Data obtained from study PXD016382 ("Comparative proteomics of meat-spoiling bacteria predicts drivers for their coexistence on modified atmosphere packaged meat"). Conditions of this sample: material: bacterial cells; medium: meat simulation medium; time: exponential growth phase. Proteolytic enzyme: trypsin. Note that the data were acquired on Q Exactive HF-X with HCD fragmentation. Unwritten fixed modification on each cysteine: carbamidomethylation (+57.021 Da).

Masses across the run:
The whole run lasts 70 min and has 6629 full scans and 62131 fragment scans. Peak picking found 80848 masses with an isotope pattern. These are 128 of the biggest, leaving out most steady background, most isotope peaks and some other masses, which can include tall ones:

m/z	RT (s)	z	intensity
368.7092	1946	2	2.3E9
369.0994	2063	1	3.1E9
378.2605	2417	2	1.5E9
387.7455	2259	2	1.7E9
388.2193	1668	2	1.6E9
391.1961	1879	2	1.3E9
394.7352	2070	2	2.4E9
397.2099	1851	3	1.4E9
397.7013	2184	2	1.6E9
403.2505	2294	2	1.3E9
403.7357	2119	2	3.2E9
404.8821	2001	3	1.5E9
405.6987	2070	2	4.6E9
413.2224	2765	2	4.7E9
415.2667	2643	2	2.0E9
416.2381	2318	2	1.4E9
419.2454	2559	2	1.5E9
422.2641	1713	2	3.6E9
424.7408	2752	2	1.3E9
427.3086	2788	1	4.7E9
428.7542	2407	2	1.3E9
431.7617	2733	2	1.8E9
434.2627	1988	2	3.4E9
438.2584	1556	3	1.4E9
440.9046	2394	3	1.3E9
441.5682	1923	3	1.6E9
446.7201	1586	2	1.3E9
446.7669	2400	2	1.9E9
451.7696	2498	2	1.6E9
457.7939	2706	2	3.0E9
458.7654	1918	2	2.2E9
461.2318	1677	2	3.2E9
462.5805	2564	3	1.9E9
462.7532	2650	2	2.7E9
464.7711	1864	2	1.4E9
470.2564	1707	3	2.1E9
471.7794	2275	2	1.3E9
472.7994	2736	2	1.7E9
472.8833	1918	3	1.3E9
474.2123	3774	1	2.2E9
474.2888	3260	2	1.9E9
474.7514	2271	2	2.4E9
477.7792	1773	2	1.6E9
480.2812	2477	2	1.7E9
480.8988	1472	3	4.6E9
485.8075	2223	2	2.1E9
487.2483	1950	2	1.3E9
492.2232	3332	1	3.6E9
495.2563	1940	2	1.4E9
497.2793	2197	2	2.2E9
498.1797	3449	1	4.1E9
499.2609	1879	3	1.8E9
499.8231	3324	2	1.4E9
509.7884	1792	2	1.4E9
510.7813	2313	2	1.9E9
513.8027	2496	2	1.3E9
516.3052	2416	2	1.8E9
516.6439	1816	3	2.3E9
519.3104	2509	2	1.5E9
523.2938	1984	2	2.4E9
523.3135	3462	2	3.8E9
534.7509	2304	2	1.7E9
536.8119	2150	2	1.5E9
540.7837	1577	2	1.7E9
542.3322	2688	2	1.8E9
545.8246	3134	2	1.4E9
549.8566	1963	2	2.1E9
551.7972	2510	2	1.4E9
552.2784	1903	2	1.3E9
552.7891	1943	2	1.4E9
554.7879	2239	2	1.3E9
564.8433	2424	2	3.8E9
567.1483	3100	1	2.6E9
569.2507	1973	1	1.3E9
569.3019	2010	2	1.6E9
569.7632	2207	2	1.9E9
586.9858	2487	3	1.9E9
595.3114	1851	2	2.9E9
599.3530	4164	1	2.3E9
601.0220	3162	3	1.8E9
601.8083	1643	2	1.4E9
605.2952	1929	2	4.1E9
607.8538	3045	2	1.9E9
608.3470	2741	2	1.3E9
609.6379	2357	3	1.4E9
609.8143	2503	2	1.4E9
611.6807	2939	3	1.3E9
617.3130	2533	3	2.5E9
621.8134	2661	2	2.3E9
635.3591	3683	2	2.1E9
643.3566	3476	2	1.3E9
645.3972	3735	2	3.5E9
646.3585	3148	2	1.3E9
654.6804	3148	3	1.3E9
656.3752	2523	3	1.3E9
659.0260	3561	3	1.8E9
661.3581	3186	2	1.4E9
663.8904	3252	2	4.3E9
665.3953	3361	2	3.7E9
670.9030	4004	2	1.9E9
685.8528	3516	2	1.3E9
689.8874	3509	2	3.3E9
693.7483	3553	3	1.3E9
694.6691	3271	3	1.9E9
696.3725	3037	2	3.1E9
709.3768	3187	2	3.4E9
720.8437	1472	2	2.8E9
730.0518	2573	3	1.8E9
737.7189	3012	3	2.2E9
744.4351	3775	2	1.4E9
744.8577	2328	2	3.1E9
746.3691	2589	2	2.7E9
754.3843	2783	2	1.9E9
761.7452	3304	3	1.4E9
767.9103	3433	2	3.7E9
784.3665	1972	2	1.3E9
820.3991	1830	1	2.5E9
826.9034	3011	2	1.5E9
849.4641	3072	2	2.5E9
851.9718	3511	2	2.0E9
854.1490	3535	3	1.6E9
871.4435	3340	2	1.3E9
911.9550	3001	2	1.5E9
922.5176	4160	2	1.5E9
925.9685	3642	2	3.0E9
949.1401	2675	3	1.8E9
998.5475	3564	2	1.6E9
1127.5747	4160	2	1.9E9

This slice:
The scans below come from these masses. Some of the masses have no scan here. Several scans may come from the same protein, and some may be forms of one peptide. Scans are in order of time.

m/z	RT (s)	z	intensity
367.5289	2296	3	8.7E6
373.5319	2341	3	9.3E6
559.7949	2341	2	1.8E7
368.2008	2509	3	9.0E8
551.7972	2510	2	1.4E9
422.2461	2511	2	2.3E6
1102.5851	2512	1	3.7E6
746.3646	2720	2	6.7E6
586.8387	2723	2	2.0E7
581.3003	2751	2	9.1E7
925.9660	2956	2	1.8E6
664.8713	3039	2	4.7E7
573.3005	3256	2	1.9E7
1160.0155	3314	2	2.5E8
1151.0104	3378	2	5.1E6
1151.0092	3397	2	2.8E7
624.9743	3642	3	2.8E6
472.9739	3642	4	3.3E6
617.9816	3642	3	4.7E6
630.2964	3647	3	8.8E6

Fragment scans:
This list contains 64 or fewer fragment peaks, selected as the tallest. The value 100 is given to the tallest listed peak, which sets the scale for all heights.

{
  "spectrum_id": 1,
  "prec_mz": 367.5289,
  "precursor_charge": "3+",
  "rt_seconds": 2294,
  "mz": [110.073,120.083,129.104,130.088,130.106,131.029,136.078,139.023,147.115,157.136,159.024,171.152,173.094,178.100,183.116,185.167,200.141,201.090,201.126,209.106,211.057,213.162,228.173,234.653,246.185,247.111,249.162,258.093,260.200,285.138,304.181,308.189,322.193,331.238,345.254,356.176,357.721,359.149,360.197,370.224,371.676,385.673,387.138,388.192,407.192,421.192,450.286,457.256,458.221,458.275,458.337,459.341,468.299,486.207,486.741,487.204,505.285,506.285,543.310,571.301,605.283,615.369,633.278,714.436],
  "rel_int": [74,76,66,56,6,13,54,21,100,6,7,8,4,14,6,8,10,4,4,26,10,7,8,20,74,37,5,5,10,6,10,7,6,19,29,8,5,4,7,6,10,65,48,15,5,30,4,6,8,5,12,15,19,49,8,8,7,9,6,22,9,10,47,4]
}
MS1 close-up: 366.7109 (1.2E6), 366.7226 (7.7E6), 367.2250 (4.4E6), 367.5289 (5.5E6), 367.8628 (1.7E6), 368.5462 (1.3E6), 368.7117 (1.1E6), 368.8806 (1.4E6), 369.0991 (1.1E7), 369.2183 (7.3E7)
Assignments: y1+ = 147.115, y2+ = 260.200, y3+ = 331.238, y4+ = 468.299, y4++ = 234.653, y5+ = 615.369, y5++ = 308.189, y6+ = 714.436, y6++ = 357.721, b4+ = 387.138, b5+ = 486.207, b6+ = 633.278, b7++ = 385.673, b8++ = 421.192, y1-H2O+ = 129.104, y1-NH3+ = 130.088, y4-H2O+ = 450.286, b3-H2O+ = 258.093, a6+ = 605.283, int HA = 209.106, int FH = 285.138, int HAL = 322.193, int FHA = 356.176, Imm-H = 110.073, Imm-F = 120.083, y1-H2O+ iso1 = 130.106
Assignment: M[Oxidation]GAE[Dehydrated]VFHALK
Probability correct: 80%

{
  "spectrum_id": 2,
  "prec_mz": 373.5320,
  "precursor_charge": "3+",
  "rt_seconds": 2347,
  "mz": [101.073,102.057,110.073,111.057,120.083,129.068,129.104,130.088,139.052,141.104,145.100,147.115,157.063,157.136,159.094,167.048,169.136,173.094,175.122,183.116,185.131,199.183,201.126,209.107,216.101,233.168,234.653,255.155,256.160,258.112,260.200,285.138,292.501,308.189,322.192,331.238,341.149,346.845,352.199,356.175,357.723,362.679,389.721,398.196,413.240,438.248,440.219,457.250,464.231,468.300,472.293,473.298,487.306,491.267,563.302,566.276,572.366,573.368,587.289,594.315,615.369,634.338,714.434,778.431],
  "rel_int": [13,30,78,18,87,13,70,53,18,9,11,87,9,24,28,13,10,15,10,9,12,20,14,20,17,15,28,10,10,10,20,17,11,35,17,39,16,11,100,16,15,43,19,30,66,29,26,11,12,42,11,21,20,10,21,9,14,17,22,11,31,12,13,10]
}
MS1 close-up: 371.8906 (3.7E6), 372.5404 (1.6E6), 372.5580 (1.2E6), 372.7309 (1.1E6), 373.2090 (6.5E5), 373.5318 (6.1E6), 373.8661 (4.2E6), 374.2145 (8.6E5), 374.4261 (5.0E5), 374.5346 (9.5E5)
Assignments: y1+ = 147.115, y2+ = 260.200, y3+ = 331.238, y4+ = 468.300, y4++ = 234.653, y5+ = 615.369, y5++ = 308.189, y6+ = 714.434, y6++ = 357.723, y1-H2O+ = 129.104, y1-NH3+ = 130.088, y7-H2O++ = 413.240, b4-CH4SO+ = 341.149, b5-CH4SO+ = 440.219, b6-CH4SO+ = 587.289, p-CH4SO+++ = 352.199, int GAE = 258.112, int HAL = 322.192, int FHA = 356.175, Imm-E = 102.057, Imm-H = 110.073, Imm-F = 120.083
Assignment: M[Oxidation]GAEVFHALK
Probability correct: 99%

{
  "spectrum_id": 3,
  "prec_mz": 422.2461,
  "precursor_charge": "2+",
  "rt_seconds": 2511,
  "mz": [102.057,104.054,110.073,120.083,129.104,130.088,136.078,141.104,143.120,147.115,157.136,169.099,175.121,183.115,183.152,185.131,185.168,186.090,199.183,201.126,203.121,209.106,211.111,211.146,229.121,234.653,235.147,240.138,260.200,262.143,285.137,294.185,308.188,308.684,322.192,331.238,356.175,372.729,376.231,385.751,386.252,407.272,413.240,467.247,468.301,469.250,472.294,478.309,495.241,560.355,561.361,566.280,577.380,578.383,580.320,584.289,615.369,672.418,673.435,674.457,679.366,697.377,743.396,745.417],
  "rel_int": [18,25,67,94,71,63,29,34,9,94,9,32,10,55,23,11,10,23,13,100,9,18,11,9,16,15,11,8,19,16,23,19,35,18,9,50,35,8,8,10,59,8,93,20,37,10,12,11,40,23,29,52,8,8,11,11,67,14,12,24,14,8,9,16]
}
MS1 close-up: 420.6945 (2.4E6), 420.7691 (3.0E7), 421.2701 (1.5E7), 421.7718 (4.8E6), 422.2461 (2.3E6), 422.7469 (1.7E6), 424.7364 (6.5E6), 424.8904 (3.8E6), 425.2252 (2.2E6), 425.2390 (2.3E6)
Compared with scan 2, this peptide measures about 275.10 Da lighter. The peaks in common include scan 2's y1+, y2+, y3+, y4+, y4++, y5+ and y5++.
Assignments: y1+ = 147.115, y2+ = 260.200, y3+ = 331.238, y4+ = 468.301, y4++ = 234.653, y5+ = 615.369, y5++ = 308.188, b2+ = 229.121, b5+ = 584.289, b6+ = 697.377, y1-H2O+ = 129.104, y1-NH3+ = 130.088, b2-H2O+ = 211.111, b4-H2O+ = 495.241, b5-H2O+ = 566.280, b6-H2O+ = 679.366, a1+ = 102.057, a2+ = 201.126, p-H2O++ = 413.240, int AL-CO = 157.136, int AL = 185.131, int HA = 209.106, int FH = 285.137, int HAL = 322.192, int FHA = 356.175, Imm-H = 110.073, Imm-F = 120.083
Assignment: EVFHALK
Probability correct: 98%

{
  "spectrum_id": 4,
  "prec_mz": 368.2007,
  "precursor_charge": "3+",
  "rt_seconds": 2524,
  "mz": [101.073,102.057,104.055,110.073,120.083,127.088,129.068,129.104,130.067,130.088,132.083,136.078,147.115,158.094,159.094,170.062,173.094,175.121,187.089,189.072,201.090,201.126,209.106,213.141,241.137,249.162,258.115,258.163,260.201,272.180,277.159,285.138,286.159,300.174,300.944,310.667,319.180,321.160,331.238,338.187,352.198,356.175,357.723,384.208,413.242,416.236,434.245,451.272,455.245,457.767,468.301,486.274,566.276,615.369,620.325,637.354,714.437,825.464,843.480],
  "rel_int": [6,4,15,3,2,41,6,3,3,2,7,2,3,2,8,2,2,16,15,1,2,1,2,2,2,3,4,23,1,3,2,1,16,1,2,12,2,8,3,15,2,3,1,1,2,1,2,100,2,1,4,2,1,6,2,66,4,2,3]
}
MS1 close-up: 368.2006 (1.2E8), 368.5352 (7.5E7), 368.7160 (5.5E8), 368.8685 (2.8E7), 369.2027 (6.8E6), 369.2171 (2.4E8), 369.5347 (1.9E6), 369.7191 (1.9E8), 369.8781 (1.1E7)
Against scan 2, the neutral mass is about 15.99 Da lighter. Recurring here: that scan's y1+, y2+, y3+, y4+, y5+, y6+ and y6++.
Assignments: y1+ = 147.115, y2+ = 260.201, y3+ = 331.238, y4+ = 468.301, y5+ = 615.369, y6+ = 714.437, y6++ = 357.723, y7+ = 843.480, y8++ = 457.767, y9++ = 486.274, b2+ = 189.072, y1-H2O+ = 129.104, y1-NH3+ = 130.088, y4-NH3+ = 451.272, y7-H2O+ = 825.464, y7-H2O++ = 413.242, int FHA = 356.175, int VFH = 384.208, int VFHA = 455.245, Imm-E = 102.057, Imm-M = 104.055, Imm-H = 110.073, Imm-F = 120.083
Assignment: MGAEVFHALK
Probability correct: 99%

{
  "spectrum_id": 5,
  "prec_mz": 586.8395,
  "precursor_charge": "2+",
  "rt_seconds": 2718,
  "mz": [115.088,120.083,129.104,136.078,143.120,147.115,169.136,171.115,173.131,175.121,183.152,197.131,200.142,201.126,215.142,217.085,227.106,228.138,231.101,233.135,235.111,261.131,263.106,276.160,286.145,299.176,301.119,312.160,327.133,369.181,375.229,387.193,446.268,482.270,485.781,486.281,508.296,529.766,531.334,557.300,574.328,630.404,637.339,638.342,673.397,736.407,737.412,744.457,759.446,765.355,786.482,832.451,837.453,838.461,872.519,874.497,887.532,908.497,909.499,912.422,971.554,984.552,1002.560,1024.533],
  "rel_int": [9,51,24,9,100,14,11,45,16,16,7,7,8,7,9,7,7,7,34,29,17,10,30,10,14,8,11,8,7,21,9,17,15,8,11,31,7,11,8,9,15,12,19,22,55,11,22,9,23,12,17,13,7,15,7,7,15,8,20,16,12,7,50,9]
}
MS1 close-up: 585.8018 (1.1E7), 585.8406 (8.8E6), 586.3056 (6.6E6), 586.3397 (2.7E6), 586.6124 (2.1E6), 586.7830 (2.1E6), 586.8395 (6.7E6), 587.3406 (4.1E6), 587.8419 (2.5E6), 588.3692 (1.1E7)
Assignments: y1+ = 147.115, y2+ = 276.160, y3+ = 375.229, y4+ = 446.268, y5+ = 574.328, y6+ = 673.397, y7+ = 786.482, y8+ = 887.532, y9+ = 1002.560, b2+ = 171.115, b3+ = 286.145, b4+ = 387.193, y1-H2O+ = 129.104, y5-NH3+ = 557.300, y9-H2O+ = 984.552, b4-H2O+ = 369.181, b5-H2O+ = 482.270, a2+ = 143.120, int VQA = 299.176
Assignment: AVDTIVQAVEK
Probability correct: 99%

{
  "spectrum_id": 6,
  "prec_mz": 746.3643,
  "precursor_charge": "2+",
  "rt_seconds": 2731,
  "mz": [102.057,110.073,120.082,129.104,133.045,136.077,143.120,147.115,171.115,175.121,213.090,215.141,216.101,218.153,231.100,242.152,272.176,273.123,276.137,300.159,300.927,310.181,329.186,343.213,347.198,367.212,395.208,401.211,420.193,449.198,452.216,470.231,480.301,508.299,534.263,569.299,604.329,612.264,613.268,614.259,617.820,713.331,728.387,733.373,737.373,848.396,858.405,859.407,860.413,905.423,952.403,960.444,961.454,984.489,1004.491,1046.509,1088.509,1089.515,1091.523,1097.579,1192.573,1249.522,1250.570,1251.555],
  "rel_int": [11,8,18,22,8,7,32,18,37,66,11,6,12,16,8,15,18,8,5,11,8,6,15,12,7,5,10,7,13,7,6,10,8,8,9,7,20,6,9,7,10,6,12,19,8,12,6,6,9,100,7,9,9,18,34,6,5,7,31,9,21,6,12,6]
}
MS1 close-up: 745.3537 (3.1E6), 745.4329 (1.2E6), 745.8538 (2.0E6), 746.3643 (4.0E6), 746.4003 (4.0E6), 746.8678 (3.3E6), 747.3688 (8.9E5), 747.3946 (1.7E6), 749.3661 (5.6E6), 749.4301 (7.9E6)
Assignments: y1+ = 175.121, y2+ = 272.176, y3+ = 343.213, y6+ = 604.329, y7+ = 733.373, y8+ = 848.396, y9+ = 905.423, y10+ = 1004.491, y11+ = 1091.523, y12+ = 1192.573, b2+ = 171.115, b3+ = 300.159, b4+ = 401.211, b5-H2O+ = 470.231, b6-H2O+ = 569.299, a2+ = 143.120, int ET-H2O = 213.090, int ET = 231.100, int GFA = 276.137, Imm-E = 102.057, Imm-F = 120.082
Assignment: GLETSVGDEGGFAPR
Probability correct: 90%

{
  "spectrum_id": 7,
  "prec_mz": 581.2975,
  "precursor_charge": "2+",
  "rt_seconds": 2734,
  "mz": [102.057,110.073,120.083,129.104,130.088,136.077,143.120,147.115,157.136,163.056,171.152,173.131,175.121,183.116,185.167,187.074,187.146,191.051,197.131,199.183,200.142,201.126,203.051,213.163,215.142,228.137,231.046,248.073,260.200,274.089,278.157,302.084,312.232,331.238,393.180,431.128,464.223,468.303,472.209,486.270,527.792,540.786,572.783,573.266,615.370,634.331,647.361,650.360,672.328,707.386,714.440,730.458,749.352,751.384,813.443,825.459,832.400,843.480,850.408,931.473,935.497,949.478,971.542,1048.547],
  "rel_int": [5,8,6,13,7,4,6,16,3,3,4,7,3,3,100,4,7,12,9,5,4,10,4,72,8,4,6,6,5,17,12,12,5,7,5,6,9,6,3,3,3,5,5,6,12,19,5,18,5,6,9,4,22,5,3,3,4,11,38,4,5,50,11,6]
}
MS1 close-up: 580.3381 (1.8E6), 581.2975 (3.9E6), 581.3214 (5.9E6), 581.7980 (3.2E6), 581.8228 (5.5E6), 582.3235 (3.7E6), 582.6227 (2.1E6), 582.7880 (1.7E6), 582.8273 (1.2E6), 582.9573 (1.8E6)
Relative to scan 2, this peptide measures about 43.01 Da heavier. Recurring here: scan 2's y1+, y2+, y3+, y4+, y5+ and y6+.
Assignments: y1+ = 147.115, y2+ = 260.200, y3+ = 331.238, y4+ = 468.303, y5+ = 615.370, y6+ = 714.440, y7+ = 843.480, y9+ = 971.542, b1+ = 191.051, b2+ = 248.073, y1-H2O+ = 129.104, y1-NH3+ = 130.088, a1+ = 163.056, p-NH3++ = 572.783, Imm-E = 102.057, Imm-H = 110.073, Imm-F = 120.083
Assignment: [Carbamyl]-M[Oxidation]GAEVFHALK
Probability correct: 90%

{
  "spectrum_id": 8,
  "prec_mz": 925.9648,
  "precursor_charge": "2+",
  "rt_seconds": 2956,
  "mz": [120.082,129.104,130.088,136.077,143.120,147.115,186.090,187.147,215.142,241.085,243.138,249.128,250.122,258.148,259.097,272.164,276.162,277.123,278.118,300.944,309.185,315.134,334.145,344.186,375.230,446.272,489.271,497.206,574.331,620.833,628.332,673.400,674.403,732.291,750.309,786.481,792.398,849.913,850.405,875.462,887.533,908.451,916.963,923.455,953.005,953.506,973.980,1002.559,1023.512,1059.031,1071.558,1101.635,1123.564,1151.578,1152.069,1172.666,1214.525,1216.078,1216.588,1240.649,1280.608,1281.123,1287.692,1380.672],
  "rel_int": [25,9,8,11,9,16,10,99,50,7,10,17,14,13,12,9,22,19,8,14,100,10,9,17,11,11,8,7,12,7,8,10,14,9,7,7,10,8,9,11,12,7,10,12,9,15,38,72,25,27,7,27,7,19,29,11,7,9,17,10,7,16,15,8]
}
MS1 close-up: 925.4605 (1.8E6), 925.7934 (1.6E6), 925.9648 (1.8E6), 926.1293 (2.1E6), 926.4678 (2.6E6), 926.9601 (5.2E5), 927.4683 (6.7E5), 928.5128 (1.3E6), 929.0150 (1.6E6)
Against scan 5, this peptide measures about 678.25 Da heavier. The peaks in common include that scan's y2+, y3+, y4+, y5+, y6+, y7+, y8+ and y9+.
Assignments: y1+ = 147.115, y2+ = 276.162, y3+ = 375.230, y4+ = 446.272, y5+ = 574.331, y6+ = 673.400, y7+ = 786.481, y8+ = 887.533, y9+ = 1002.559, y10+ = 1101.635, y11+ = 1172.666, y12+ = 1287.692, b2+ = 277.123, b3+ = 334.145, b7+ = 750.309, y1-H2O+ = 129.104, y1-NH3+ = 130.088, y2-H2O+ = 258.148, b7-H2O+ = 732.291, a2+ = 249.128, p-H2O++ = 916.963, Imm-F = 120.082
Assignment: FEGTEDAVDTIVQAVEK
Probability correct: 99%

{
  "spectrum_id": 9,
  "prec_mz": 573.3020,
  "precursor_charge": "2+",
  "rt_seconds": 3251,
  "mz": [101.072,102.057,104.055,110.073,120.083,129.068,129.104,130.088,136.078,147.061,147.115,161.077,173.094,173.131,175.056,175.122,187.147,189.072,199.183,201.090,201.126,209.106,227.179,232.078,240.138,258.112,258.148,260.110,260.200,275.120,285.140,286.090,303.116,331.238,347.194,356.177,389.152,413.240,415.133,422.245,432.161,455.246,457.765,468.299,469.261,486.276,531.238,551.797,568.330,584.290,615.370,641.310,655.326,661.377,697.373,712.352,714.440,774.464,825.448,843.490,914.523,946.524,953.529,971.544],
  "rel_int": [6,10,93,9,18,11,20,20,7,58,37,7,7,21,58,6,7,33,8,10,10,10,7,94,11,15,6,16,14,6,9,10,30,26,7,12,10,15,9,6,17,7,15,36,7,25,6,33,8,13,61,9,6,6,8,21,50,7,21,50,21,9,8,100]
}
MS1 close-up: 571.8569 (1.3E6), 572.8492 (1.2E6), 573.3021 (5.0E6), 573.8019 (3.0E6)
Compared with scan 7, this peptide measures about 15.99 Da lighter. Recurring here: that scan's y1+, y2+, y3+, y4+, y5+, y6+, y7+ and y9+. Moved by the same mass: that scan's b1+ to 175.056, b2+ to 232.078.
Assignments: y1+ = 147.115, y2+ = 260.200, y3+ = 331.238, y4+ = 468.299, y5+ = 615.370, y6+ = 714.440, y7+ = 843.490, y7++ = 422.245, y8+ = 914.523, y8++ = 457.765, y9+ = 971.544, y9++ = 486.276, b1+ = 175.056, b2+ = 232.078, b3+ = 303.116, b4+ = 432.161, y1-H2O+ = 129.104, y1-NH3+ = 130.088, y7-H2O++ = 413.240, y9-H2O+ = 953.529, a1+ = 147.061, a3+ = 275.120, int GA-CO = 101.072, int GA = 129.068, int AE-CO = 173.094, int AE = 201.090, int HA = 209.106, int GAE = 258.112, int FH = 285.140, int FHA = 356.177, int VFHA = 455.246, int FHAL = 469.261, Imm-E = 102.057, Imm-M = 104.055, Imm-H = 110.073, Imm-F = 120.083
Assignment: [Carbamyl]-MGAEVFHALK
Probability correct: 90%

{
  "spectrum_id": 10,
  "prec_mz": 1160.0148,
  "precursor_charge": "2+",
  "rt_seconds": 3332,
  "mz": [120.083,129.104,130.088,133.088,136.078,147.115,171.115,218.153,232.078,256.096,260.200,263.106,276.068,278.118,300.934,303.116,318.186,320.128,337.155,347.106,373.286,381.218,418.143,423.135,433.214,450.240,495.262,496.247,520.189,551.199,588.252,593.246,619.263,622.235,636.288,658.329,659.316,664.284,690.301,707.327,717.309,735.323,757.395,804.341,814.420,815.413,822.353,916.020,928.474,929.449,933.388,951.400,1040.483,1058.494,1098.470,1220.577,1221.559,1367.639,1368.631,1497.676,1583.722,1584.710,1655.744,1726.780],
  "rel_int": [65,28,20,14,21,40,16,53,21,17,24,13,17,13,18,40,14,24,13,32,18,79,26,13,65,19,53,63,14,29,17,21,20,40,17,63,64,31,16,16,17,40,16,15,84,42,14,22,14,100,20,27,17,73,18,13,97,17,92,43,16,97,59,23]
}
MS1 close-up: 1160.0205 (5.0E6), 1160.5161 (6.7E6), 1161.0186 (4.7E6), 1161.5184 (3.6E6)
Assignments: y1+ = 147.115, y2+ = 218.153, y3+ = 381.218, y4+ = 495.262, y5+ = 658.329, y6+ = 757.395, y7+ = 814.420, y8+ = 929.449, y9+ = 1058.494, y10+ = 1221.559, y11+ = 1368.631, y12+ = 1497.676, y13+ = 1584.710, y14+ = 1655.744, y15+ = 1726.780, b2+ = 171.115, b3+ = 318.186, b4+ = 433.214, b5+ = 593.246, b6+ = 664.284, b7+ = 735.323, b8+ = 822.353, b9+ = 951.400, b10+ = 1098.470, y1-H2O+ = 129.104, y1-NH3+ = 130.088, y9-H2O+ = 1040.483, b7-H2O+ = 717.309, b8-H2O+ = 804.341, b9-H2O+ = 933.388, a6+ = 636.288, a7+ = 707.327, int CA = 232.078, int FD = 263.106, int DC = 276.068, int YN = 278.118, int CAA = 303.116, int GFD = 320.128, int DCA = 347.106, int DCAA = 418.143, Imm-F = 120.083, Imm-Y = 136.078
Assignment: LGFDCAASEFYEN[Deamidated]GVYNYAK
Probability correct: 98%

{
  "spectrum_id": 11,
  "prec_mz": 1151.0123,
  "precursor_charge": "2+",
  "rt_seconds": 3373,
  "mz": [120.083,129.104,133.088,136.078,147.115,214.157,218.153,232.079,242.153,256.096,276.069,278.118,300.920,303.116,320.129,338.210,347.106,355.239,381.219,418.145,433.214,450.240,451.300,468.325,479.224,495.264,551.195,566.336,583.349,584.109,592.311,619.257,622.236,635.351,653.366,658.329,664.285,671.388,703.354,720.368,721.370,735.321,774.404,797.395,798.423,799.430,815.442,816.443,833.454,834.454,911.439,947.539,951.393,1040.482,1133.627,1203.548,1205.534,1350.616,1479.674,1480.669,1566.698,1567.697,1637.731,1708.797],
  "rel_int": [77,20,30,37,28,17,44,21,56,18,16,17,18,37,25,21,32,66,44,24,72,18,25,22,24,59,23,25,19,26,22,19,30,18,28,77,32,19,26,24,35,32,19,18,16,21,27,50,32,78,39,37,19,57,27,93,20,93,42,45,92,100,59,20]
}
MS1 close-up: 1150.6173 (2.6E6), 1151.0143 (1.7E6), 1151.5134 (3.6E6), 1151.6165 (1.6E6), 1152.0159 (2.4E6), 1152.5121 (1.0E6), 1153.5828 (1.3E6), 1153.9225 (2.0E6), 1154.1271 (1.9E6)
Assignments: -
Assignment: unassigned

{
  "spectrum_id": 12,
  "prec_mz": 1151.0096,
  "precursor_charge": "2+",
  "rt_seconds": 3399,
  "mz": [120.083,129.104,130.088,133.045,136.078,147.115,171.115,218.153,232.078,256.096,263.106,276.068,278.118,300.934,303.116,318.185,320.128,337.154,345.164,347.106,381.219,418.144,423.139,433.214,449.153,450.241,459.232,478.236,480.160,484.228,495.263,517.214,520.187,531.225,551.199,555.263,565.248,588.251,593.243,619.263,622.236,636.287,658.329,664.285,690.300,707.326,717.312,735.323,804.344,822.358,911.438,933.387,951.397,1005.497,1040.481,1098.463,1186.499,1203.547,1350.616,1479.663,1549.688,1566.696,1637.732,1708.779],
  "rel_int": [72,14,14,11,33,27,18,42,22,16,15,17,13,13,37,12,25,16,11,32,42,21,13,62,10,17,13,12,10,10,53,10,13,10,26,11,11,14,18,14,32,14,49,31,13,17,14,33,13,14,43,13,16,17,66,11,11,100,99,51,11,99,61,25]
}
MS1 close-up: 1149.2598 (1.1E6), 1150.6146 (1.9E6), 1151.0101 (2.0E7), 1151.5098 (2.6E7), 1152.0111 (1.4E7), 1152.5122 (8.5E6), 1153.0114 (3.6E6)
Against scan 10, this peptide measures about 18.01 Da lighter. The peaks in common include scan 10's b8+, b9+, b10+, y1+, y2+, y3+, y4+ and y5+. Moved by the same mass: that scan's y8+ to 911.438, y9+ to 1040.481, y10+ to 1203.547, y11+ to 1350.616, y12+ to 1479.663.
Assignments: y1+ = 147.115, y2+ = 218.153, y3+ = 381.219, y4+ = 495.263, y5+ = 658.329, y8+ = 911.438, y9+ = 1040.481, y10+ = 1203.547, y11+ = 1350.616, y12+ = 1479.663, y13+ = 1566.696, y14+ = 1637.732, y15+ = 1708.779, b2+ = 171.115, b3+ = 318.185, b4+ = 433.214, b5+ = 593.243, b6+ = 664.285, b7+ = 735.323, b8+ = 822.358, b9+ = 951.397, b10+ = 1098.463, y1-H2O+ = 129.104, y1-NH3+ = 130.088, y4-NH3+ = 478.236, b7-H2O+ = 717.312, b8-H2O+ = 804.344, b9-H2O+ = 933.387, a5+ = 565.248, a6+ = 636.287, a7+ = 707.326, int CA = 232.078, int FD = 263.106, int DC = 276.068, int YN = 278.118, int CAA = 303.116, int GFD = 320.128, int DCA = 347.106, int DCAA = 418.144, int FDC = 423.139, int GFDC = 480.160, Imm-F = 120.083, Imm-C(cam) = 133.045, Imm-Y = 136.078
Assignment: LGFDCAASEFYEN[Ammonia-loss]GVYNYAK
Probability correct: 70%

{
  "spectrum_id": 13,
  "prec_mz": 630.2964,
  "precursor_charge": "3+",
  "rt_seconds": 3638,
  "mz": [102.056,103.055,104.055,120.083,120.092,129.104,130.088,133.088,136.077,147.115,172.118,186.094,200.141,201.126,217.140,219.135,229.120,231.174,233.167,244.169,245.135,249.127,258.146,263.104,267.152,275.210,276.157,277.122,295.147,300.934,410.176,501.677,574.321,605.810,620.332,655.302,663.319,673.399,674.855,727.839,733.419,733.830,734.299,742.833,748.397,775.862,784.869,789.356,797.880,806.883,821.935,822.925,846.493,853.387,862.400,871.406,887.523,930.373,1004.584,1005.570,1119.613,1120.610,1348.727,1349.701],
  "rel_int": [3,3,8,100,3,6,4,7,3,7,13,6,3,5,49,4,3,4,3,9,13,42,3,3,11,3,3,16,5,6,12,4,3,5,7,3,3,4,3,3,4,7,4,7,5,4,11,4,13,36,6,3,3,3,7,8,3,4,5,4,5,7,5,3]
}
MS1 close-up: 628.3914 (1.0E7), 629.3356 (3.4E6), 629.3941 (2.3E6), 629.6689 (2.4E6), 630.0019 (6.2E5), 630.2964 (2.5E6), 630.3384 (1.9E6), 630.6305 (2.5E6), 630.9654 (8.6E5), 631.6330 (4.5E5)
Against scan 8, this peptide measures about 37.95 Da heavier. Recurring here: scan 8's b2+, y1+, y2+, y5+, y6+ and y8+.
Assignments: y1+ = 147.115, y2+ = 276.157, y5+ = 574.321, y6+ = 673.399, y8+ = 887.523, y11++ = 605.810, y12++ = 663.319, y13++ = 727.839, y15++ = 806.883, y16++ = 871.406, b2+ = 277.122, y1-H2O+ = 129.104, y1-NH3+ = 130.088, y2-H2O+ = 258.146, y15-H2O++ = 797.880, y16-H2O++ = 862.400, a2+ = 249.127, int VE-CO = 201.126, int VE = 229.120, Imm-E = 102.056, Imm-F = 120.083
Assignment: FEGTEDAVDTIVQAVEK with a calcium ion in place of two protons (+37.947 Da) (unlocalised)
Probability correct: 90%

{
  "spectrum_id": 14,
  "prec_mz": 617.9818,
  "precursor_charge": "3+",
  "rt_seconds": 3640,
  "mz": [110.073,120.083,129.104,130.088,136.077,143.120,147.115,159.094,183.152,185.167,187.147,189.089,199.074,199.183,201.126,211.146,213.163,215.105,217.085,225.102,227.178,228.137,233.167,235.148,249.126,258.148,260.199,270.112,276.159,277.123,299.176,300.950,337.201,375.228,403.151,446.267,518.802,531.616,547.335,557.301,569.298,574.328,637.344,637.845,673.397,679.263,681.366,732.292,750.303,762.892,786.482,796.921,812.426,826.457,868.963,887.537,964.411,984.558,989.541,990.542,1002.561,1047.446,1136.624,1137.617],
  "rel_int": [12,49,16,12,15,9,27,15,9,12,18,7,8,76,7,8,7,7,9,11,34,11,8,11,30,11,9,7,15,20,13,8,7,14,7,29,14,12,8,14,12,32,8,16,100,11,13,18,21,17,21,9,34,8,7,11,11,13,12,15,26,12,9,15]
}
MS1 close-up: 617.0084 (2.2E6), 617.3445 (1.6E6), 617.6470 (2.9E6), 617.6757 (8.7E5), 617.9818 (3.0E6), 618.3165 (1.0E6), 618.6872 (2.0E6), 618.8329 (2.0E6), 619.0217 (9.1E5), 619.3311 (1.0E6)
Assignments: y1+ = 147.115, y2+ = 276.159, y3+ = 375.228, y4+ = 446.267, y5+ = 574.328, y6+ = 673.397, y6++ = 337.201, y7+ = 786.482, y8+ = 887.537, y9+ = 1002.561, b2+ = 277.123, b6+ = 679.263, b7+ = 750.303, b9+ = 964.411, y1-H2O+ = 129.104, y1-NH3+ = 130.088, y2-H2O+ = 258.148, y5-NH3+ = 557.301, y9-H2O+ = 984.558, b7-H2O+ = 732.292, b10-H2O+ = 1047.446, a2+ = 249.126, int IV-CO = 185.167, int DT-CO = 189.089, int DT-H2O = 199.074, int IV = 213.163, int VD = 215.105, int DT = 217.085, int VQ = 228.137, int VQA = 299.176, int GTED = 403.151, Imm-F = 120.083
Assignment: FEGTEDAVDTIVQAVEK picked at isotope +1
Probability correct: 99%

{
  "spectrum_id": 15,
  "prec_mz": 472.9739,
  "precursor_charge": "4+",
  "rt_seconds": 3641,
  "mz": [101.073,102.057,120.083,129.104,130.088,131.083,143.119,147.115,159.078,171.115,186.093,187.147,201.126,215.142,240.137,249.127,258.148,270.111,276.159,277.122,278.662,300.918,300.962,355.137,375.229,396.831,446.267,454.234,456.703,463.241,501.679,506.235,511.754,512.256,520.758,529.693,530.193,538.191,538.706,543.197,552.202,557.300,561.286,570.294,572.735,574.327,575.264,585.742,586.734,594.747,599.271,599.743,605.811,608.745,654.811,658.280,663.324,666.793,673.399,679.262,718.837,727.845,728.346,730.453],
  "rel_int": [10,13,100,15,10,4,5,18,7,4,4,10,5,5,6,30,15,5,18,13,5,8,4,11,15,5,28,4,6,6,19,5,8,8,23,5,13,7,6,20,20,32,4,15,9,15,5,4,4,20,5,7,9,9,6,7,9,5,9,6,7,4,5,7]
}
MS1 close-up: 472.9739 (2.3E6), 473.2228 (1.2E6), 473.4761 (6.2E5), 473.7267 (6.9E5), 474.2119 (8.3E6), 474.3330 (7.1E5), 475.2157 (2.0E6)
Same neutral mass as scan 13, at another charge and at about the same time. Recurring here: scan 13's b2+, y1+, y2+, y5+, y6+, y11++, y12++ and y13++.
Assignments: y1+ = 147.115, y2+ = 276.159, y3+ = 375.229, y4+ = 446.267, y5+ = 574.327, y6+ = 673.399, y9++ = 520.758, y10++ = 570.294, y11++ = 605.811, y12++ = 663.324, y13++ = 727.845, b2+ = 277.122, b6+ = 679.262, y1-H2O+ = 129.104, y1-NH3+ = 130.088, y2-H2O+ = 258.148, y5-NH3+ = 557.300, y5-H2O++ = 278.662, y9-H2O++ = 511.754, y10-H2O++ = 561.286, y12-NH3++ = 654.811, y13-H2O++ = 718.837, a2+ = 249.127, int GT-CO = 131.083, int AV-CO = 143.119, int GT = 159.078, int AV = 171.115, int TI-CO = 187.147, int TI = 215.142, Imm-Q = 101.073, Imm-E = 102.057, Imm-F = 120.083, y9-H2O++ iso1 = 512.256, y13++ iso1 = 728.346
Assignment: FEGTEDAVDTIVQAVEK and a calcium ion in place of two protons (+37.947 Da), position not fixed by the fragments
Probability correct: 90%

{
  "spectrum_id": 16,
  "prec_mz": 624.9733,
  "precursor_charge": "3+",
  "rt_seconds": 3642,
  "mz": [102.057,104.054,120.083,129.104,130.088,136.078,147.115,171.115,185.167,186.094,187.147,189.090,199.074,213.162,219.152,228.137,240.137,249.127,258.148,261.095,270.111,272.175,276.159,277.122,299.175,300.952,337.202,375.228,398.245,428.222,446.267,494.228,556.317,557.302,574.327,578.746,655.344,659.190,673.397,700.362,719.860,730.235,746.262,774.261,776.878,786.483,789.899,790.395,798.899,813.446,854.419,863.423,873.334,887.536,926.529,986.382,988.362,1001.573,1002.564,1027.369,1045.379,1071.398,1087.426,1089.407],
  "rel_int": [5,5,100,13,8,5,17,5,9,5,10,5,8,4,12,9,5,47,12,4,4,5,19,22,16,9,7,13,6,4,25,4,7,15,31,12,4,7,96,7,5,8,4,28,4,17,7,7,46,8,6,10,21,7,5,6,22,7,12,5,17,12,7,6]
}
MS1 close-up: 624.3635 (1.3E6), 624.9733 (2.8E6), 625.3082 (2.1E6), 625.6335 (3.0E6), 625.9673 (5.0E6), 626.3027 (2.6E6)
Relative to scan 8, the neutral mass is about 21.98 Da heavier. The peaks in common include that scan's y2+, y3+, y4+, y5+, y6+, y7+, y8+ and y9+.
Assignments: y1+ = 147.115, y2+ = 276.159, y3+ = 375.228, y4+ = 446.267, y5+ = 574.327, y6+ = 673.397, y6++ = 337.202, y7+ = 786.483, y8+ = 887.536, y9+ = 1002.564, y12++ = 655.344, y13++ = 719.860, y15++ = 798.899, y16++ = 863.423, b2+ = 277.122, b9+ = 986.382, b10+ = 1087.426, y1-H2O+ = 129.104, y1-NH3+ = 130.088, y2-H2O+ = 258.148, y5-H2O+ = 556.317, y5-NH3+ = 557.302, y15-H2O++ = 789.899, y16-H2O++ = 854.419, a2+ = 249.127, int AV = 171.115, int IV-CO = 185.167, int IV = 213.162, int VQ = 228.137, int VQA = 299.175, int VQAV = 398.245, int QAVE = 428.222, Imm-E = 102.057, Imm-F = 120.083, y15-H2O++ iso1 = 790.395
Assignment: FEGTEDAVDTIVQAVEK plus a sodium ion in place of a proton (+21.982 Da), site not determined
Probability correct: 90%

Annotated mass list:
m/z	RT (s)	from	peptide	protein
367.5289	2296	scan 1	M[Oxidation]GAE[Dehydrated]VFHALK (uncertain)	eno, if the peptide is right
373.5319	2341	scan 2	M[Oxidation]GAEVFHALK	eno
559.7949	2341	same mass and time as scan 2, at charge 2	M[Oxidation]GAEVFHALK	eno
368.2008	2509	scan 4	MGAEVFHALK	eno
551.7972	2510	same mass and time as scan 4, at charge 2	MGAEVFHALK	eno
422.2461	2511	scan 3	EVFHALK	eno
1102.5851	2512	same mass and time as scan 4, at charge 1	MGAEVFHALK	eno
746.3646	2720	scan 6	GLETSVGDEGGFAPR	eno
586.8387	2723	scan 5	AVDTIVQAVEK	eno
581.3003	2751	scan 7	[Carbamyl]-M[Oxidation]GAEVFHALK	eno
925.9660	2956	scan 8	FEGTEDAVDTIVQAVEK	eno
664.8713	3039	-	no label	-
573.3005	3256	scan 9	[Carbamyl]-MGAEVFHALK	eno
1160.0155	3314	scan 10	LGFDCAASEFYEN[Deamidated]GVYNYAK	eno
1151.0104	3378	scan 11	no label	-
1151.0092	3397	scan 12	LGFDCAASEFYEN[Ammonia-loss]GVYNYAK (uncertain)	eno, if the peptide is right
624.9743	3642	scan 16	FEGTEDAVDTIVQAVEK with a sodium ion in place of a proton (+21.982 Da) (unlocalised)	eno
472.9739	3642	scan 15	FEGTEDAVDTIVQAVEK and a calcium ion in place of two protons (+37.947 Da), position not fixed by the fragments	eno
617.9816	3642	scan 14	FEGTEDAVDTIVQAVEK picked at isotope +1	eno
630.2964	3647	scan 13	FEGTEDAVDTIVQAVEK, carrying a calcium ion in place of two protons (+37.947 Da) at an undetermined site	eno

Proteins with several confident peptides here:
- Scans 2, 3, 4, 5, 6, 7, 8, 9, 10, 13, 14, 15 and 16: 6 peptides of Enolase (eno, A0AAW9JYH5). These scans cover residues 181-190, 197-228 and 239-258 of its 434 residues. Scans 1 and 12 may belong here too.